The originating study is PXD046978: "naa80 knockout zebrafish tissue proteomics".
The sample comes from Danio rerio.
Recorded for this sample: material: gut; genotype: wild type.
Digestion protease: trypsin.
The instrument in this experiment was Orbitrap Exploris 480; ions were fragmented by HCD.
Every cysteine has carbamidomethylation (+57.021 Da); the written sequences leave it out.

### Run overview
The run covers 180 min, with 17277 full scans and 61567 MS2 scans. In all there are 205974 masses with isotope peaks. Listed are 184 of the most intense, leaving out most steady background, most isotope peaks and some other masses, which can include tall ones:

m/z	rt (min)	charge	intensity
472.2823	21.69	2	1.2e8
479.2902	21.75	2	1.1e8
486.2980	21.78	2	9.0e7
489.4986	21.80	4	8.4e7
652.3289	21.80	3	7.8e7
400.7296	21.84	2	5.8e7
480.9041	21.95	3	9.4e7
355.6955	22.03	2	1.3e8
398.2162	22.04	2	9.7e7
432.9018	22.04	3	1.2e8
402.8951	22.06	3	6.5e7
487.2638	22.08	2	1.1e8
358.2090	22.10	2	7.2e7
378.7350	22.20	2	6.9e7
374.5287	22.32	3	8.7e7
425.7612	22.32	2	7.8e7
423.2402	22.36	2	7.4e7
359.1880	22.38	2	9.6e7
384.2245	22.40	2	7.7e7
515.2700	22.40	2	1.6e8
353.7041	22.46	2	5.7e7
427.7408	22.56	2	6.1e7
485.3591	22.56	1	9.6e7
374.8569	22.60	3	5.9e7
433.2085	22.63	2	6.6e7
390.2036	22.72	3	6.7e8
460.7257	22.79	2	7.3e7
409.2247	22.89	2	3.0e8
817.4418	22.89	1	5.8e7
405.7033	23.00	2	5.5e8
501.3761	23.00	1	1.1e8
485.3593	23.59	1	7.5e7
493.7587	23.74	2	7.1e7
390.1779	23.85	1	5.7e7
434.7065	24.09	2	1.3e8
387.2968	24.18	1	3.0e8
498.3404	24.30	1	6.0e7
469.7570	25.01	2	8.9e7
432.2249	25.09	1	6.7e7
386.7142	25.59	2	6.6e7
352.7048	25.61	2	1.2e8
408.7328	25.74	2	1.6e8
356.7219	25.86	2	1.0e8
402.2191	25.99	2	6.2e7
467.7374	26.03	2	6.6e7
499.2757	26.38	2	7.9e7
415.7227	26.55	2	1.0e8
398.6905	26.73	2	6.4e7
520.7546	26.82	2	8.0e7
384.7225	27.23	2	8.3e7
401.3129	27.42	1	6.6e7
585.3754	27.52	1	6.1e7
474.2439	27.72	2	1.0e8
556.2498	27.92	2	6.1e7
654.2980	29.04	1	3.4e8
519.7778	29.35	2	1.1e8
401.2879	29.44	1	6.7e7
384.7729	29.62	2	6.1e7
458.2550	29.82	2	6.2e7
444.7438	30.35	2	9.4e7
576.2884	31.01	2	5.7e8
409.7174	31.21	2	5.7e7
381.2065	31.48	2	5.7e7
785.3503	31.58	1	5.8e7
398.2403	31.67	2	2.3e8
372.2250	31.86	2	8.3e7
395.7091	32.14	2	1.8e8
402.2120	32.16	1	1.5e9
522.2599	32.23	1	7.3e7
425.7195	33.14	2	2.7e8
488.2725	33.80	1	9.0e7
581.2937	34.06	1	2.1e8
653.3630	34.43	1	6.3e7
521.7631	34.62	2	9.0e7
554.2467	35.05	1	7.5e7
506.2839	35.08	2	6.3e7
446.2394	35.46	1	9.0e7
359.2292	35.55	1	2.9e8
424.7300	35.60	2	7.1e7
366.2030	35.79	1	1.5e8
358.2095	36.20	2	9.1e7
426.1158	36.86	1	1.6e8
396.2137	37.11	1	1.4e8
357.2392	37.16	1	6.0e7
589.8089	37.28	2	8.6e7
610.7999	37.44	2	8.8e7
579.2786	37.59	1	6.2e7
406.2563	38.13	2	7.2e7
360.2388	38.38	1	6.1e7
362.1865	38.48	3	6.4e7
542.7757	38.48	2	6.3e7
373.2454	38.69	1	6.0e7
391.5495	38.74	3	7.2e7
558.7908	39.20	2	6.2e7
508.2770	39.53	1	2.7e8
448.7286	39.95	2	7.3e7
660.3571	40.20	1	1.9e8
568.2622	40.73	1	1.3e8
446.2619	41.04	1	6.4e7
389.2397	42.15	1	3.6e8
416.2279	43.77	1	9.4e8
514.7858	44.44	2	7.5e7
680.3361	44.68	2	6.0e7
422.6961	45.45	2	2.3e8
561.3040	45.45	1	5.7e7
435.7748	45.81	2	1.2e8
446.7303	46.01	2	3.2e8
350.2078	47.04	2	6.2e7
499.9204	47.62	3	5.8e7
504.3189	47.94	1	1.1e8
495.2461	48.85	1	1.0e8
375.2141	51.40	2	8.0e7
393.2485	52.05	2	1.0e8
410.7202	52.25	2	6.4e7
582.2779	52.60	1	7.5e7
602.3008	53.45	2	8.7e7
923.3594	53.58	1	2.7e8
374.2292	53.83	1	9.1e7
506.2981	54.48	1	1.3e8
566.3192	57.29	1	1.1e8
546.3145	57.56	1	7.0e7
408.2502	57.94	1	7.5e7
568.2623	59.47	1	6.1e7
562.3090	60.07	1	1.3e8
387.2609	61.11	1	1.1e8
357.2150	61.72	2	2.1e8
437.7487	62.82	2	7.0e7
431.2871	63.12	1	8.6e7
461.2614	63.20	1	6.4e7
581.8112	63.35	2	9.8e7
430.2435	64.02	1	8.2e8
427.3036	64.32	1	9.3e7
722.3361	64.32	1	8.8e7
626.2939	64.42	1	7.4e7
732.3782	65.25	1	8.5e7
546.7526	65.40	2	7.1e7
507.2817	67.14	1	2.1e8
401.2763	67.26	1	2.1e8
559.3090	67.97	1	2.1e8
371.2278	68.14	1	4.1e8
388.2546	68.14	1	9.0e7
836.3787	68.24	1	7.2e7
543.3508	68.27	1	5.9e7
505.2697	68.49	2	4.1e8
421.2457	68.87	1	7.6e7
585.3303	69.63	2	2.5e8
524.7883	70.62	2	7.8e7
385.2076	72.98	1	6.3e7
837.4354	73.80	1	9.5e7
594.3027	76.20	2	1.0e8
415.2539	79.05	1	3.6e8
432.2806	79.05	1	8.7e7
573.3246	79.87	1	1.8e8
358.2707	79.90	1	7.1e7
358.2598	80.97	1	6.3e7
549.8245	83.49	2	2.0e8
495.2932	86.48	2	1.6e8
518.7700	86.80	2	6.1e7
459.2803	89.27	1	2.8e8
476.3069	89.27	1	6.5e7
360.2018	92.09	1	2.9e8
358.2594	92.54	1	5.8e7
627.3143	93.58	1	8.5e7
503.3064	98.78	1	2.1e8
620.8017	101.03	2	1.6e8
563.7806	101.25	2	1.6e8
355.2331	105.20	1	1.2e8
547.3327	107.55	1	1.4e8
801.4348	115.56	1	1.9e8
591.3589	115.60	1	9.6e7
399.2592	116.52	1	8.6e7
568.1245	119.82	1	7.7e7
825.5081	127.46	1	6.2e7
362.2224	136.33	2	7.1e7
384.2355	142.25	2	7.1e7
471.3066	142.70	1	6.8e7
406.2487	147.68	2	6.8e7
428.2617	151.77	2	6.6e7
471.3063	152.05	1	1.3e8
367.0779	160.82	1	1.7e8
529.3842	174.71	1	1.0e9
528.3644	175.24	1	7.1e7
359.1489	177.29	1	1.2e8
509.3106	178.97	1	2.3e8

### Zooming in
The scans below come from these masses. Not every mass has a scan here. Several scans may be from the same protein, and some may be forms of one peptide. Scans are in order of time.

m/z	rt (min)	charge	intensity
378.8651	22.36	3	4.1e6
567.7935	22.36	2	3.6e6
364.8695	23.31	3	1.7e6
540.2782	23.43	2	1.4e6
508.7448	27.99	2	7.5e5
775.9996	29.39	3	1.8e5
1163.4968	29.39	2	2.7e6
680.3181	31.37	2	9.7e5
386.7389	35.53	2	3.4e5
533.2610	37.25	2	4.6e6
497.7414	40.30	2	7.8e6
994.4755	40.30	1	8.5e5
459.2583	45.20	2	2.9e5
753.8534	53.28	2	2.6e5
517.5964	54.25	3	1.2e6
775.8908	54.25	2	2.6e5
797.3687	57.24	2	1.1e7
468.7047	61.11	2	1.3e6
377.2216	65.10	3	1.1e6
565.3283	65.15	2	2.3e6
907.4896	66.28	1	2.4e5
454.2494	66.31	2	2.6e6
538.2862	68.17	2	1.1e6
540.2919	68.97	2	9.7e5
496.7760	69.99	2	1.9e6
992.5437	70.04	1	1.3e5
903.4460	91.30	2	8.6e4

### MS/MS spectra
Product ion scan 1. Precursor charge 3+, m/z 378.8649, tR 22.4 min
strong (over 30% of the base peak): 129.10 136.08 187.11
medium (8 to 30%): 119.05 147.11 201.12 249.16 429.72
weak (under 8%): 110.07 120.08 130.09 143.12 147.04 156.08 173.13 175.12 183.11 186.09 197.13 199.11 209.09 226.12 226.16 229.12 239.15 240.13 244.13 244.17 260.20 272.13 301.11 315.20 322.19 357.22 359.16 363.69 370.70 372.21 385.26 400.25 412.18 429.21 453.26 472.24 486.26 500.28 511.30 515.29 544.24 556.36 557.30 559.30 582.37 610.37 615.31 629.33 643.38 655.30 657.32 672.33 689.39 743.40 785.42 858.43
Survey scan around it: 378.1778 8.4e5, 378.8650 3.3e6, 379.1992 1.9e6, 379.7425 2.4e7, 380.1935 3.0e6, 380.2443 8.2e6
Fragment annotation:
immonium Y	136.08
y2	187.11
a2	249.16
y8++	429.72
int. LD-CO	201.12
y6	615.31
y7++	372.21
y5	500.28
y9++	486.26
int. DGQ	301.11
int. DK	244.13
y3	315.20
y8	858.43
int. LDKD	472.24
y7	743.40
int. DKD	359.16
y7-NH3++	363.69
int. KP	226.16
int. KDGQ	429.21
int. LD	229.12
int. GQ	186.09
Likeliest peptide: YLDKDGQKPA - 99%
Source protein: Amine oxidase (aoc2, A0A8M1N4I9)

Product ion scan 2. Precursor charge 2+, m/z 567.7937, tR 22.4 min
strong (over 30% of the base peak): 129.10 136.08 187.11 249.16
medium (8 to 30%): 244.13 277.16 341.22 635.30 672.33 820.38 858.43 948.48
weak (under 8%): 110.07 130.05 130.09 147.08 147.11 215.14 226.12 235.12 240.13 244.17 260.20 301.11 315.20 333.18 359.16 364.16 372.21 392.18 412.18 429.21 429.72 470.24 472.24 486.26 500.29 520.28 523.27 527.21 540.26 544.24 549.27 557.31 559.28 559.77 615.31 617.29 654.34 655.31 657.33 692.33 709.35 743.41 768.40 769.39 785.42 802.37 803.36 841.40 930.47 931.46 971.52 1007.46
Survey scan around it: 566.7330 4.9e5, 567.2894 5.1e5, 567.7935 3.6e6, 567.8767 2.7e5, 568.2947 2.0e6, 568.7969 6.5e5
Same neutral mass as scan 1, in a different charge state and at about the same time. Shared peaks include that scan's y3, y5, y6, y7, y7++, y8, y8++ and y9++.
Fragment annotation:
y2	187.11
immonium Y	136.08
a2	249.16
b8	948.48
y8	858.43
b7	820.38
b5	635.30
int. DK	244.13
b2	277.16
y7	743.41
y6	615.31
y8++	429.72
y3	315.20
b3	392.18
y9++	486.26
y9	971.52
b9++	523.27
precursor-NH3++	559.28
b6	692.33
y5	500.29
int. DGQ	301.11
b8-NH3	931.46
b5-H2O	617.29
y8-NH3	841.40
b7-NH3	803.36
int. KDGQ	429.21
int. DKD	359.16
y7++	372.21
b4	520.28
b7-H2O	802.37
b8-H2O	930.47
int. LDKD	472.24
Likeliest peptide: YLDKDGQKPA - 99%
Source protein: Amine oxidase (aoc2, A0A8M1N4I9)

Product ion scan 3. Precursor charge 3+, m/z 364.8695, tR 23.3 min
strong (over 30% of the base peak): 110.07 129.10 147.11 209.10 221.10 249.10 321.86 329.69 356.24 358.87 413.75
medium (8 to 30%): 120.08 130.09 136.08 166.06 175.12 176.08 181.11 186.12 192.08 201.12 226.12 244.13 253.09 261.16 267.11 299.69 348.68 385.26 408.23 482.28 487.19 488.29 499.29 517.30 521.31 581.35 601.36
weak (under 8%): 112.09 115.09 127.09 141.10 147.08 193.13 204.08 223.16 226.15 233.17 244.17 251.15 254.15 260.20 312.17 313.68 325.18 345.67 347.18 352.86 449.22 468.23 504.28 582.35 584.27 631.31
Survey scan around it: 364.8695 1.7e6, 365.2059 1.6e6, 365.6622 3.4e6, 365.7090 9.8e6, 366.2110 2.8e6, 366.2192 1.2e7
Fragment annotation:
y7++	413.75
immonium H	110.07
y6++	356.24
y8+++	321.86
precursor-H2O+++	358.87
b2-H2O	249.10
y3	385.26
y1	175.12
y5-NH3	581.35
y5++	299.69
y8++	482.28
b2	267.11
immonium R-NH3	112.09
b6-H2O++	345.67
y3++	193.13
Likeliest peptide: EHDIGRPLR - 99%
Source protein: Amine oxidase (aoc2, A0A8M1N4I9)

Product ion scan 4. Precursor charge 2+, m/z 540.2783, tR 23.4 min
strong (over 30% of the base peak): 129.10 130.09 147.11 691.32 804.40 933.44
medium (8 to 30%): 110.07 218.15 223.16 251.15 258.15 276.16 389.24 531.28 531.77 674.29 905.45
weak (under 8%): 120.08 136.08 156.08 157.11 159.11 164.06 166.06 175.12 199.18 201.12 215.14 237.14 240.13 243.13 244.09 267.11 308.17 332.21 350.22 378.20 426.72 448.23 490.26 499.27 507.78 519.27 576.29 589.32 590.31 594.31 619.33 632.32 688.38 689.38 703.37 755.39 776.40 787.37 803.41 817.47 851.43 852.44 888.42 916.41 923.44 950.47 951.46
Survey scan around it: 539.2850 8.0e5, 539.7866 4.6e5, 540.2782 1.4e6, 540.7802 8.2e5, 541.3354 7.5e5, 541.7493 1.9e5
Fragment annotation:
b6	691.32
y1	147.11
b8	933.44
y1-H2O	129.10
b7	804.40
y1-NH3	130.09
a8	905.45
y2-H2O	258.15
precursor-H2O++	531.28
y2	276.16
y3	389.24
b6-NH3	674.29
precursor-NH3++	531.77
b4	519.27
b3	448.23
b5	576.29
immonium Y	136.08
b7-NH3	787.37
int. LE-CO	215.14
y8	923.44
int. LE	243.13
int. AGD	244.09
Likeliest peptide: RYQAGDLEK - 99%
Source protein: Amine oxidase (aoc2, A0A8M1N4I9)

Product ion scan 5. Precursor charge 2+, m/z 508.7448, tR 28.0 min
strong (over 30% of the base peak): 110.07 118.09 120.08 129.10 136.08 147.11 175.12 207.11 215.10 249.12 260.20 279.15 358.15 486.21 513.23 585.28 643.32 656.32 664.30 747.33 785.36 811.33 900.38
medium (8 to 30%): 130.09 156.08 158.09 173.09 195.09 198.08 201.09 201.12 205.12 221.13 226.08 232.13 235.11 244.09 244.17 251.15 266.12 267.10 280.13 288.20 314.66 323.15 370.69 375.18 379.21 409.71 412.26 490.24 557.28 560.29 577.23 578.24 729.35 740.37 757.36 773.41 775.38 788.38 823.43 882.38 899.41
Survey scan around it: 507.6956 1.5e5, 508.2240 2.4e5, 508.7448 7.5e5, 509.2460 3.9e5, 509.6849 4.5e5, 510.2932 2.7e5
Fragment annotation:
b5	585.28
immonium H	110.07
immonium Y	136.08
b6	656.32
b4	486.21
b7	785.36
y1	118.09
b3	358.15
y2-NH3	215.10
y2	232.13
a5	557.28
b8	899.41
a7	757.36
int. GHQ	323.15
b8-NH3	882.38
Likeliest peptide: YGHQVAENV - 99%
Source protein: Amine oxidase (aoc2, A0A8M1N4I9)

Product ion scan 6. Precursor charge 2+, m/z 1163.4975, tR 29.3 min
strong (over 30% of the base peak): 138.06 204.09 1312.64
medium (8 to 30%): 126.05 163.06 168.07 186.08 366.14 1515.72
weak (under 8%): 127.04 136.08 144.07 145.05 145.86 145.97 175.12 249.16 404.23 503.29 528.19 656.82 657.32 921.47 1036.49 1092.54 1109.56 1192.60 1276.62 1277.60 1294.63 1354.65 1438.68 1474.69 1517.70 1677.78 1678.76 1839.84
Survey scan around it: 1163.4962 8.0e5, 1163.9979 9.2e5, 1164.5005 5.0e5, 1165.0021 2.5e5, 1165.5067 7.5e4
Fragment annotation:
Y1	1312.64
oxonium HexNAc	204.09
oxonium HexNAc fragment	138.06
oxonium HexNAc-2H2O	168.07
oxonium HexNAc-H2O	186.08
oxonium HexHexNAc	366.14
Y2	1515.72
Y0	1109.56
Y4	1839.84
Y3	1677.78
oxonium Hex2HexNAc	528.19
a2	249.16
y3	404.23
oxonium HexNAc fragment	144.07
Y1++ iso1	657.32
Y1++	656.82
y1	175.12
immonium Y	136.08
y4	503.29
Likeliest peptide: YIDTN[Glycan:HexNAc2Hex5]VTQR - 90%
Source protein: Amine oxidase (aoc2, A0A8M1N4I9)

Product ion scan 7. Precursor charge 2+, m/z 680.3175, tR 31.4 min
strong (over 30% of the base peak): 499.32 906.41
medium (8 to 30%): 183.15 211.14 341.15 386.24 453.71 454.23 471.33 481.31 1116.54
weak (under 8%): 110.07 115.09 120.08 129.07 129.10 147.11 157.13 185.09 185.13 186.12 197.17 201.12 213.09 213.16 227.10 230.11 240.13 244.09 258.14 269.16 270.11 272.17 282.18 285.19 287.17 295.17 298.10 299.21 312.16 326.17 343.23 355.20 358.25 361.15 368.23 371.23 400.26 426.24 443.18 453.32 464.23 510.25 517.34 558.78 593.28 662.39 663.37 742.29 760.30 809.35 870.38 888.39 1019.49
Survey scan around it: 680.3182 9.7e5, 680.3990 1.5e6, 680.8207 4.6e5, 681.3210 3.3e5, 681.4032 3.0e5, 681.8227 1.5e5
Fragment annotation:
y8	906.41
int. PL-CO	183.15
y8++	453.71
b5	454.23
b4	341.15
int. PL	211.14
y10	1116.54
b3	244.09
y9	1019.49
a5	426.24
y1-H2O	129.10
y7	809.35
y8-H2O	888.39
y4	464.23
y10++	558.78
b2	129.07
int. DP	213.09
y2-H2O	258.14
y5	593.28
int. GDP	270.11
y9++	510.25
int. DP-CO	185.09
y1	147.11
int. DPL	326.17
int. PESE	443.18
int. PE	227.10
Likeliest peptide: AGDPLPESESTEK - 99%
Source protein: Amine oxidase (aoc2, A0A8M1N4I9)

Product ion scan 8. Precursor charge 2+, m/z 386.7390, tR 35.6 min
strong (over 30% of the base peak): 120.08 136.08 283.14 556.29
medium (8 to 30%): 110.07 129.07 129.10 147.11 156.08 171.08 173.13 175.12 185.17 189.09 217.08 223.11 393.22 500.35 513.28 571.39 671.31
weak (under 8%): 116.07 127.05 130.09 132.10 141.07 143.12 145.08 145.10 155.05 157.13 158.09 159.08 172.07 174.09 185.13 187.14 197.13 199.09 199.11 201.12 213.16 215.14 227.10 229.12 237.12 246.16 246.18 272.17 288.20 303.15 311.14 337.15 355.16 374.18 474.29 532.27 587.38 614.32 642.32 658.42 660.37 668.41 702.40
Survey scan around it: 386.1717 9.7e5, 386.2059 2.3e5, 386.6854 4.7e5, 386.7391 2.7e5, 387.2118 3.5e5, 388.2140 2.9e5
Fragment annotation:
y1	175.12
y4	500.35
y5	571.39
y6	658.42
y1-NH3	158.09
a2	174.09
y2	288.20
Likeliest peptide: NSALVIR - 85%; alternatively another sequence or form - 15%
Source protein: Amine oxidase (aoc2, A0A8M1N4I9)

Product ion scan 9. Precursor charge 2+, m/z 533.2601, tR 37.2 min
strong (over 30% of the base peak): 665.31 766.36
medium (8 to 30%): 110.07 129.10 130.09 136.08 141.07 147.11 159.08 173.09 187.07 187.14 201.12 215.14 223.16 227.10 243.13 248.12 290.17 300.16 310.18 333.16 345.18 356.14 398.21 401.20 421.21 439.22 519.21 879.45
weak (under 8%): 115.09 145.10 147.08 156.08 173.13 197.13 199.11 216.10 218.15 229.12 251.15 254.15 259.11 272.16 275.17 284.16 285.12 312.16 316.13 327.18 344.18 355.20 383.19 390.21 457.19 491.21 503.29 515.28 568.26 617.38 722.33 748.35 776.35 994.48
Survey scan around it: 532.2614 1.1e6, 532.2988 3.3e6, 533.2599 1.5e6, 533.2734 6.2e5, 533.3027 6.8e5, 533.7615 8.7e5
Fragment annotation:
y5	665.31
y6	766.36
y1-H2O	129.10
y1	147.11
int. PEE	356.14
b2	187.07
int. LT	215.14
a2	159.08
y2	310.18
b3	300.16
y7	879.45
int. LT-CO	187.14
int. DL-CO	201.12
int. PE	227.10
y1-NH3	130.09
y3-H2O	421.21
int. PEEY	519.21
b4	401.20
y5++	333.16
y3	439.22
immonium Y	136.08
y4	568.26
int. TPEE	457.19
int. DL	229.12
b4-H2O	383.19
a3	272.16
int. TP	199.11
y6-H2O	748.35
y8	994.48
int. LT-H2O	197.13
Likeliest peptide: ADLTPEEYK - 99%
Source protein: Amine oxidase (aoc2, A0A8M1N4I9)

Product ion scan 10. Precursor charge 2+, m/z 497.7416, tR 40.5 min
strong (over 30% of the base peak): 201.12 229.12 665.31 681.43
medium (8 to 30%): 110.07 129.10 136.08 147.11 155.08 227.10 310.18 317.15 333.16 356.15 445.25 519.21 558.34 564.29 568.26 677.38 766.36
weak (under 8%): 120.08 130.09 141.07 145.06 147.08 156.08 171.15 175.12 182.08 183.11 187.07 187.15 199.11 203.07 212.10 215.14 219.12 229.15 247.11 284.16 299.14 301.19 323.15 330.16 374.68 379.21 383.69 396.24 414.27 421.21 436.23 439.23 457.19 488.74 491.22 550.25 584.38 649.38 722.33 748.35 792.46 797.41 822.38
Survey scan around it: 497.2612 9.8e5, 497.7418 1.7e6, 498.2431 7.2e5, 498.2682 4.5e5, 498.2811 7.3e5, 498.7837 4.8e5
Against scan 9, the neutral mass is about 71.04 Da lighter. The peaks in common include that scan's y1, y2, y4, y5, y5++ and y6. Shifted by that mass: scan 9's b3 to 229.12 (b2 here), b4 to 330.16 (b3 here).
Fragment annotation:
a2	201.12
y5	665.31
b2	229.12
y6	766.36
y2	310.18
int. PEE	356.15
y5++	333.16
y1-H2O	129.10
y4	568.26
int. PE	227.10
immonium Y	136.08
int. PEEY	519.21
y1	147.11
y3-H2O	421.21
int. TPEE	457.19
int. TP	199.11
b3	330.16
y4-H2O	550.25
int. LT	215.14
y6-H2O	748.35
y6++	383.69
y1-NH3	130.09
y6-H2O++	374.68
precursor-H2O++	488.74
int. LT-CO	187.15
Likeliest peptide: DLTPEEYK - 99%
Source protein: Amine oxidase (aoc2, A0A8M1N4I9)

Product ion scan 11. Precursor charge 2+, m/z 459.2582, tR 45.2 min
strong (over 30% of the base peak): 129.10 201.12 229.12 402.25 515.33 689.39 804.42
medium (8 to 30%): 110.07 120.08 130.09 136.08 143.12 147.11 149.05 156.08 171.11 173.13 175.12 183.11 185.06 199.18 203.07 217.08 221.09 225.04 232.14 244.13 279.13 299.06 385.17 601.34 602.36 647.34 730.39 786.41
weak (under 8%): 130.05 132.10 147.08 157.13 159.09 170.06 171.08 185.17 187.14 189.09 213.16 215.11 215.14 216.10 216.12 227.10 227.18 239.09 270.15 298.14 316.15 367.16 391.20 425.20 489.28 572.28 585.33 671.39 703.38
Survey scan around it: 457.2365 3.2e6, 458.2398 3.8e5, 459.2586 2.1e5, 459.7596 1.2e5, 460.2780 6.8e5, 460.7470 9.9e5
Fragment annotation:
y7	689.39
y4	402.25
y8	804.42
b2	229.12
a2	201.12
y5	515.33
y6	602.36
int. IG-CO	143.12
y1	175.12
int. IG	171.11
y8-H2O	786.41
int. DS	203.07
b4-H2O	385.17
y2	232.14
int. DS-H2O	185.06
y2-NH3	215.11
b3-H2O	298.14
b3	316.15
y7-H2O	671.39
Likeliest peptide: LDSSIGIGR - 99%
Source protein: Amine oxidase (aoc2, A0A8M1N4I9)

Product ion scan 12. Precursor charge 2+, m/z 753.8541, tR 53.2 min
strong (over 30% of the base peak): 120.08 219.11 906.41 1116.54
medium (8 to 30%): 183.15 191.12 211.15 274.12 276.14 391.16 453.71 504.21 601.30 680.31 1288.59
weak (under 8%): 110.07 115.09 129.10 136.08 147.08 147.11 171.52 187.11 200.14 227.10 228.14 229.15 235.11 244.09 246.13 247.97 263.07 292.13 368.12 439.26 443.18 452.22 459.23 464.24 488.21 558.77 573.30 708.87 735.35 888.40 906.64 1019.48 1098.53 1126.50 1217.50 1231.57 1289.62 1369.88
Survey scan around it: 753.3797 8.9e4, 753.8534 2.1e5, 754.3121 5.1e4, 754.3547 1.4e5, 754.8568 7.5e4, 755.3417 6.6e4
Relative to scan 7, this peptide measures about 147.07 Da heavier. Recurring here: that scan's y1, y4, y8, y8++, y9, y10 and y10++. Shifted by that mass: that scan's b2 to 276.14 (b3 here), b3 to 391.16 (b4 here), b4 to 488.21 (b5 here), b5 to 601.30 (b6 here).
Fragment annotation:
y8	906.41
y10	1116.54
immonium F	120.08
b2	219.11
a2	191.12
b4	391.16
int. PL-CO	183.15
y12	1288.59
b6	601.30
y8++	453.71
b3	276.14
int. PL	211.15
y6	680.31
y1-H2O	129.10
y9	1019.48
y4	464.24
int. AGD	244.09
y8-H2O	888.40
b5	488.21
a6	573.30
y10++	558.77
int. PESE	443.18
y10-H2O	1098.53
b12	1231.57
int. PE	227.10
y1	147.11
Likeliest peptide: FAGDPLPESESTEK - 99%
Source protein: Amine oxidase (aoc2, A0A8M1N4I9)

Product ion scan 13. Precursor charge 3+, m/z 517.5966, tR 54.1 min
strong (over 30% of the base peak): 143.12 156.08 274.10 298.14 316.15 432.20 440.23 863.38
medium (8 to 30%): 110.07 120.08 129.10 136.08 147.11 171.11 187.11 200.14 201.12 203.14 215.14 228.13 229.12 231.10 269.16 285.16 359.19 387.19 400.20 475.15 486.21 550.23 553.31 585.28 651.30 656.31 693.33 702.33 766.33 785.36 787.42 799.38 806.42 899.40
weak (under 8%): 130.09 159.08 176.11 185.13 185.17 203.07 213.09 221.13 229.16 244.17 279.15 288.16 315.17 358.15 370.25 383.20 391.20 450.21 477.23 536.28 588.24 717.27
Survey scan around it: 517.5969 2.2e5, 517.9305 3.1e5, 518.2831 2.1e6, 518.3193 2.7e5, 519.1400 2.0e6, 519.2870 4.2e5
Against scan 5, the neutral mass is about 534.29 Da heavier. Recurring here: scan 5's b3, b4, b5, b6, b7 and b8.
Fragment annotation:
y1	156.08
y4	440.23
y5	553.31
immonium H	110.07
b8	899.40
immonium Y	136.08
b7	785.36
int. LGN	285.16
b5	585.28
b6	656.31
b4	486.21
y2	269.16
b8++	450.21
y5-NH3	536.28
b3	358.15
Likeliest peptide: YGHQVAENVLGNIH - 99%
Source protein: Amine oxidase (aoc2, A0A8M1N4I9)

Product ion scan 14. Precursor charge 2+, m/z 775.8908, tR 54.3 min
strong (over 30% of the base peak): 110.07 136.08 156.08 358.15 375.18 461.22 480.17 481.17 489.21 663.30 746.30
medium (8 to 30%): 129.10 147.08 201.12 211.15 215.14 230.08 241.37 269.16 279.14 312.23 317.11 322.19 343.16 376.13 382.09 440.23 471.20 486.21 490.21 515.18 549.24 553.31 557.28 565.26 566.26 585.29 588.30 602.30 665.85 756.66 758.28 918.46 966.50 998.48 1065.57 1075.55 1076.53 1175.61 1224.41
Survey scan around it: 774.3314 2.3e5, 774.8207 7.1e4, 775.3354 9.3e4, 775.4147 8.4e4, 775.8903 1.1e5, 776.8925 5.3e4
Same neutral mass as scan 13, in a different charge state and at about the same time. Shared peaks include that scan's b3, b4, b5, y1, y2, y4 and y5.
Fragment annotation:
y1	156.08
immonium H	110.07
immonium Y	136.08
b3	358.15
y9	966.50
y4	440.23
y12++	665.85
y11-H2O	1175.61
b4	486.21
b5	585.29
b9	998.48
y10	1065.57
y5	553.31
y2	269.16
a5	557.28
Likeliest peptide: YGHQVAENVLGNIH - 99%
Source protein: Amine oxidase (aoc2, A0A8M1N4I9)

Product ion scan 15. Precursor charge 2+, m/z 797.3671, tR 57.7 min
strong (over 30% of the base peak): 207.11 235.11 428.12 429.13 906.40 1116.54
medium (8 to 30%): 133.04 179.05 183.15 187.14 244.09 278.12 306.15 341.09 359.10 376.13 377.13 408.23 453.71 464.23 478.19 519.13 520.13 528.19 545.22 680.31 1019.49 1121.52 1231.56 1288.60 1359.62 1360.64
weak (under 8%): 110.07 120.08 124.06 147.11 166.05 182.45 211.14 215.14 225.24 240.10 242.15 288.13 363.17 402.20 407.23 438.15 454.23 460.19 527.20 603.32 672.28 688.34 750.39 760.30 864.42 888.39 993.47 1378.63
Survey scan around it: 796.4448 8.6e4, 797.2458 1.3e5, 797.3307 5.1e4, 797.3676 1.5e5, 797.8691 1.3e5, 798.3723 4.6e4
Relative to scan 12, this peptide measures about 87.03 Da heavier. The peaks in common include scan 12's y1, y4, y6, y8, y8++, y9, y10 and y12. Shifted by that mass: scan 12's b2 to 306.15 (b3 here), b3 to 363.17 (b4 here), b4 to 478.19 (b5 here), b6 to 688.34 (b7 here).
Fragment annotation:
y8	906.40
y10	1116.54
a2	207.11
b2	235.11
y6	680.31
y12	1288.60
b3	306.15
int. PL-CO	183.15
b5	478.19
y8++	453.71
y11	1231.56
int. AGD	244.09
y9	1019.49
y13	1359.62
y4	464.23
b7	688.34
y8-H2O	888.39
y1	147.11
int. PL	211.14
immonium F	120.08
b5-H2O	460.19
b4	363.17
b3-H2O	288.13
Likeliest peptide: SFAGDPLPESESTEK - 99%
Source protein: Amine oxidase (aoc2, A0A8M1N4I9)

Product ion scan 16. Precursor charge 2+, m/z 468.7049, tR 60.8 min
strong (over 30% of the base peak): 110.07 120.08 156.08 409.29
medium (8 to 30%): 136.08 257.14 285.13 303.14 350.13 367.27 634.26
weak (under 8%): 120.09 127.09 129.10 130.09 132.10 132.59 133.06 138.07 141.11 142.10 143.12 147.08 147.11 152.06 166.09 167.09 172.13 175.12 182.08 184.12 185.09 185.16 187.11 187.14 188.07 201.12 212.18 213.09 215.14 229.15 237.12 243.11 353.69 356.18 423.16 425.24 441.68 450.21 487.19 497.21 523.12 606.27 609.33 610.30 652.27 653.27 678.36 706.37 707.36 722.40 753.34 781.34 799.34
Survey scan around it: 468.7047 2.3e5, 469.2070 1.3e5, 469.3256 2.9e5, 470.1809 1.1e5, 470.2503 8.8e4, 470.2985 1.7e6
Fragment annotation:
immonium H	110.07
y1	156.08
immonium F	120.08
b2	285.13
a2	257.14
y2	303.14
b5	634.26
int. FSD	350.13
b4	487.19
a5	606.27
a6	753.34
y5	652.27
y6	799.34
b6	781.34
y3	450.21
y1-H2O	138.07
int. FSDF	497.21
Likeliest peptide: HFSDFFH - 90%
Source protein: Amine oxidase (aoc2, A0A8M1N4I9)

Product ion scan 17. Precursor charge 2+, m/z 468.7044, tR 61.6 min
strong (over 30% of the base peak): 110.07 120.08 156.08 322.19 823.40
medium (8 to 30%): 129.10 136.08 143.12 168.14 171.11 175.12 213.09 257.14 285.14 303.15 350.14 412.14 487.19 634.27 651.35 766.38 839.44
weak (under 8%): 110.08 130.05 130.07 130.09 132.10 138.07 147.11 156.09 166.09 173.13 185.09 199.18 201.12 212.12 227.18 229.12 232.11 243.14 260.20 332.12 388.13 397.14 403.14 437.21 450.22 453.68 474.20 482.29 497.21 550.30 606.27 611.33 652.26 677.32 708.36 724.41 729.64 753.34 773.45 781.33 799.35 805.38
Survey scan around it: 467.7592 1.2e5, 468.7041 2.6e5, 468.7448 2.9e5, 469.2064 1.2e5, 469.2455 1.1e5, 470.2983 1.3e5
Same precursor as scan 16. Recurring here: scan 16's b4, b5, b6, y1, y2, y3, y5 and y6.
Fragment annotation:
immonium H	110.07
y1	156.08
immonium F	120.08
b2	285.14
a2	257.14
y2	303.15
int. FSD	350.14
b4	487.19
b5	634.27
a5	606.27
y6	799.35
a6	753.34
y3	450.22
y5	652.26
b6	781.33
y1-H2O	138.07
int. FSDF	497.21
int. FSD-H2O	332.12
Likeliest peptide: HFSDFFH - 90%
Source protein: Amine oxidase (aoc2, A0A8M1N4I9)

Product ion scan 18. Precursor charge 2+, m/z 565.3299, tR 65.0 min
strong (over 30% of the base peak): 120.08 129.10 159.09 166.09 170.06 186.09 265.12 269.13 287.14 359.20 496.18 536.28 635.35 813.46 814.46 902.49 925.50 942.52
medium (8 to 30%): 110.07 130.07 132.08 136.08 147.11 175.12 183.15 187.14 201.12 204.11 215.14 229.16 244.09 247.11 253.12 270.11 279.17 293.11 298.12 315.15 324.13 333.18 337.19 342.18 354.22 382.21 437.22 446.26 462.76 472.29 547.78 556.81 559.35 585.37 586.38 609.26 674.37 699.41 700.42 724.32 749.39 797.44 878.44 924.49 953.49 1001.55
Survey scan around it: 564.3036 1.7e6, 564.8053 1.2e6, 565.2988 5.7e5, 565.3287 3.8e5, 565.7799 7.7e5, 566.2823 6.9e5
Fragment annotation:
y1-H2O	129.10
y8	902.49
y9	1001.55
y1	147.11
y3	333.18
y4	446.26
precursor-NH3++	556.81
y6	674.37
y5	559.35
Likeliest peptide: KVDLDILGEK - 90%
Source protein: Amine oxidase (aoc2, A0A8M1N4I9)

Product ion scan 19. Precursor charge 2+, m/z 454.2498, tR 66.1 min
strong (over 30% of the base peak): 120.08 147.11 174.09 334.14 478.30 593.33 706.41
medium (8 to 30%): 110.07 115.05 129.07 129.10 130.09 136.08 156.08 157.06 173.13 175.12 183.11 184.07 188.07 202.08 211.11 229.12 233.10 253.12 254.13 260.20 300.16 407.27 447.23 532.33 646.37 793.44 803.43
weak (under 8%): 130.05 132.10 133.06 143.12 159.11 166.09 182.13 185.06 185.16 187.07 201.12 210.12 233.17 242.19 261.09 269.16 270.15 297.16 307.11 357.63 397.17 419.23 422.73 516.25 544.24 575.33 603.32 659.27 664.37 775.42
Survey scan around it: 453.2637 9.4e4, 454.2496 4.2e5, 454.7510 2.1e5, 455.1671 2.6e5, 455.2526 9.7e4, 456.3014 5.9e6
Fragment annotation:
y5	593.33
immonium F	120.08
a2	174.09
y1	147.11
int. DAF	334.14
y6	706.41
y4	478.30
y1-H2O	129.10
y2	260.20
b2	202.08
y1-NH3	130.09
int. SI-CO	173.13
y7	793.44
y3	407.27
int. IDAF	447.23
int. SI-H2O	183.11
b2-H2O	184.07
int. IDA	300.16
int. ID	229.12
int. SI	201.12
b3-H2O	297.16
y2-H2O	242.19
int. DA	187.07
b2-NH3	185.06
Likeliest peptide: NSIDAFIK - 99%
Source protein: Amine oxidase (aoc2, A0A8M1N4I9)

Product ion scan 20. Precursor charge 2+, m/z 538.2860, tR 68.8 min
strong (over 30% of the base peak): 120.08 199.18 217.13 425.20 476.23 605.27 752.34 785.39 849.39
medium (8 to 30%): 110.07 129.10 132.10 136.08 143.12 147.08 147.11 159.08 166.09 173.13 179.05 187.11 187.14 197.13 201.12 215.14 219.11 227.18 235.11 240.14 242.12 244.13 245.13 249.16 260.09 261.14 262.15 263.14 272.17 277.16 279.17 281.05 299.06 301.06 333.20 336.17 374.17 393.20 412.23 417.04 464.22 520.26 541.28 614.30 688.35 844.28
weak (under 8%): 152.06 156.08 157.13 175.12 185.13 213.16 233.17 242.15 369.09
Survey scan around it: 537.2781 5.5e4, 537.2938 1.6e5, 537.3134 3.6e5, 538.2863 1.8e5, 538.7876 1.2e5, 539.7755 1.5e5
Fragment annotation:
y7++	425.20
y6	752.34
immonium F	120.08
y5	605.27
y7	849.39
a2	199.18
y4	476.23
y6-CH4SO	688.35
y7-CH4SO++	393.20
b2	227.18
y4-CH4SO	412.23
int. PFE	374.17
y1	175.12
Likeliest peptide: LLPFEGM[Oxidation]PR - 99%
Source protein: Amine oxidase (aoc2, A0A8M1N4I9)

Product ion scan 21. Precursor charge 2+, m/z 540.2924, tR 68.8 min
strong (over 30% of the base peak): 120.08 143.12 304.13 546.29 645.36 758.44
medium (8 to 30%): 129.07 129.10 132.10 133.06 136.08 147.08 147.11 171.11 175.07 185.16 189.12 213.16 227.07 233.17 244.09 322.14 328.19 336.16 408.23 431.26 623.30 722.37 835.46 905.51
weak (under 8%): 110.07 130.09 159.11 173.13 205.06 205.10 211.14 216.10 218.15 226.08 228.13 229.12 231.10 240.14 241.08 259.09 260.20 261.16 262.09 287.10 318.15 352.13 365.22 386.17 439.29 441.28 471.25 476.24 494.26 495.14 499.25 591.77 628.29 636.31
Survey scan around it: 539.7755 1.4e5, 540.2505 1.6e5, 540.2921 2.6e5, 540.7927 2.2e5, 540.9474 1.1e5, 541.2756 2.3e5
Fragment annotation:
immonium F	120.08
y6	645.36
y7	758.44
b3-H2O	304.13
y5	546.29
y4	431.26
int. LV	213.16
int. LVD	328.19
int. LV-CO	185.16
int. FL-CO	233.17
a2	147.08
y1-H2O	129.10
b3	322.14
y1	147.11
b2	175.07
y8	905.51
int. FL	261.16
int. DGN	287.10
int. NL	228.13
y2	260.20
y1-NH3	130.09
Likeliest peptide: SSFLVDGNLK - 99%
Source protein: Amine oxidase (aoc2, A0A8M1N4I9)

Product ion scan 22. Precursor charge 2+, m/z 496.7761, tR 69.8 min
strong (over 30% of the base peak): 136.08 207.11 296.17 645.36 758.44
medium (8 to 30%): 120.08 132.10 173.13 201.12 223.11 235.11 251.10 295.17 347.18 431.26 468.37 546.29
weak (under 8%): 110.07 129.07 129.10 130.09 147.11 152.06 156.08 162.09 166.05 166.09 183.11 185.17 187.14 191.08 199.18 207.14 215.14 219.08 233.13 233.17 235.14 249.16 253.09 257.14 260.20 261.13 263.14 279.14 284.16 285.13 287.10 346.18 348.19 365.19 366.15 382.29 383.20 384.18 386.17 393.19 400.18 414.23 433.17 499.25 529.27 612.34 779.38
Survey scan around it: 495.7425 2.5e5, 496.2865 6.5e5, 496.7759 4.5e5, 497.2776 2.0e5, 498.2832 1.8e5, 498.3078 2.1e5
Against scan 21, this peptide measures about 87.03 Da lighter. The peaks in common include that scan's y1, y2, y4, y5, y6 and y7. Shifted by that mass: that scan's b3 to 235.11 (b2 here).
Fragment annotation:
a2	207.11
y7	758.44
y6	645.36
b2	235.11
immonium F	120.08
y5	546.29
y4	431.26
int. DGN	287.10
y1-H2O	129.10
b3	348.19
y1	147.11
int. DGNL	400.18
y2	260.20
int. VDGN	386.17
y5-NH3	529.27
y4-NH3	414.23
y1-NH3	130.09
Likeliest peptide: SFLVDGNLK - 99%
Source protein: Amine oxidase (aoc2, A0A8M1N4I9)

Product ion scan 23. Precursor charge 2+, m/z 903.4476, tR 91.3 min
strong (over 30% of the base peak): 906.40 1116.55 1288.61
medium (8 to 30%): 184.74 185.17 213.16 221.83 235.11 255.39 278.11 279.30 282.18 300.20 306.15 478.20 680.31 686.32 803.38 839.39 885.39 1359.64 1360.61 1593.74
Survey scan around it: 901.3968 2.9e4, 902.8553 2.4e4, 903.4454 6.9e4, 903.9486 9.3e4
Against scan 15, this peptide measures about 212.16 Da heavier. Recurring here: that scan's y6, y8, y10, y12 and y13.
Fragment annotation:
y10	1116.55
y8	906.40
y12	1288.61
y13	1359.64
b2	213.16
a2	185.17
y6	680.31
int. SF	235.11
int. SFA	306.15
b3	300.20
y15	1593.74
b3-H2O	282.18
Likeliest peptide: VLSFAGDPLPESESTEK - 90%
Source protein: Amine oxidase (aoc2, A0A8M1N4I9)

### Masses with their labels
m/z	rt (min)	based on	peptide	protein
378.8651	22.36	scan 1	YLDKDGQKPA	aoc2
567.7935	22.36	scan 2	YLDKDGQKPA	aoc2
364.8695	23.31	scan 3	EHDIGRPLR	aoc2
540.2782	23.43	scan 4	RYQAGDLEK	aoc2
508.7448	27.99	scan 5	YGHQVAENV	aoc2
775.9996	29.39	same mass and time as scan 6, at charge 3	YIDTN[Glycan:HexNAc2Hex5]VTQR	aoc2
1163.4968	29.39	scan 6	YIDTN[Glycan:HexNAc2Hex5]VTQR	aoc2
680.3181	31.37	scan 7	AGDPLPESESTEK	aoc2
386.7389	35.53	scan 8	NSALVIR	aoc2
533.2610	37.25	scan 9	ADLTPEEYK	aoc2
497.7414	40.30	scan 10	DLTPEEYK	aoc2
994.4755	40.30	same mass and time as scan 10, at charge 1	DLTPEEYK	aoc2
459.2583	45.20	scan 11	LDSSIGIGR	aoc2
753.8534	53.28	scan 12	FAGDPLPESESTEK	aoc2
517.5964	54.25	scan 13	YGHQVAENVLGNIH	aoc2
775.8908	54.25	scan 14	YGHQVAENVLGNIH	aoc2
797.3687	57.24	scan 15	SFAGDPLPESESTEK	aoc2
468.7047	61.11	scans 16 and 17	HFSDFFH	aoc2
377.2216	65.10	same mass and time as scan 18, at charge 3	KVDLDILGEK	aoc2
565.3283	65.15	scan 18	KVDLDILGEK	aoc2
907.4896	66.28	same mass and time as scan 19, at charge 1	NSIDAFIK	aoc2
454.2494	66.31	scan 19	NSIDAFIK	aoc2
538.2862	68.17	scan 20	LLPFEGM[Oxidation]PR	aoc2
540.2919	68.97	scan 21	SSFLVDGNLK	aoc2
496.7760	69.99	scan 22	SFLVDGNLK	aoc2
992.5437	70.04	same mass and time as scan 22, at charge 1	SFLVDGNLK	aoc2
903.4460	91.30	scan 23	VLSFAGDPLPESESTEK	aoc2

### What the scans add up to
- Scans 1, 2, 3, 4, 5, 6, 7, 8, 9, 10, 11, 12, 13, 14, 15, 16, 17, 18, 19, 20, 21, 22 and 23: 20 peptides of Amine oxidase (aoc2, A0A8M1N4I9). These scans cover residues 56-64, 107-116, 200-208, 262-278, 373-381, 404-412, 421-429, 431-437, 445-451, 485-508, 515-524 and 595-611 of its 754 residues.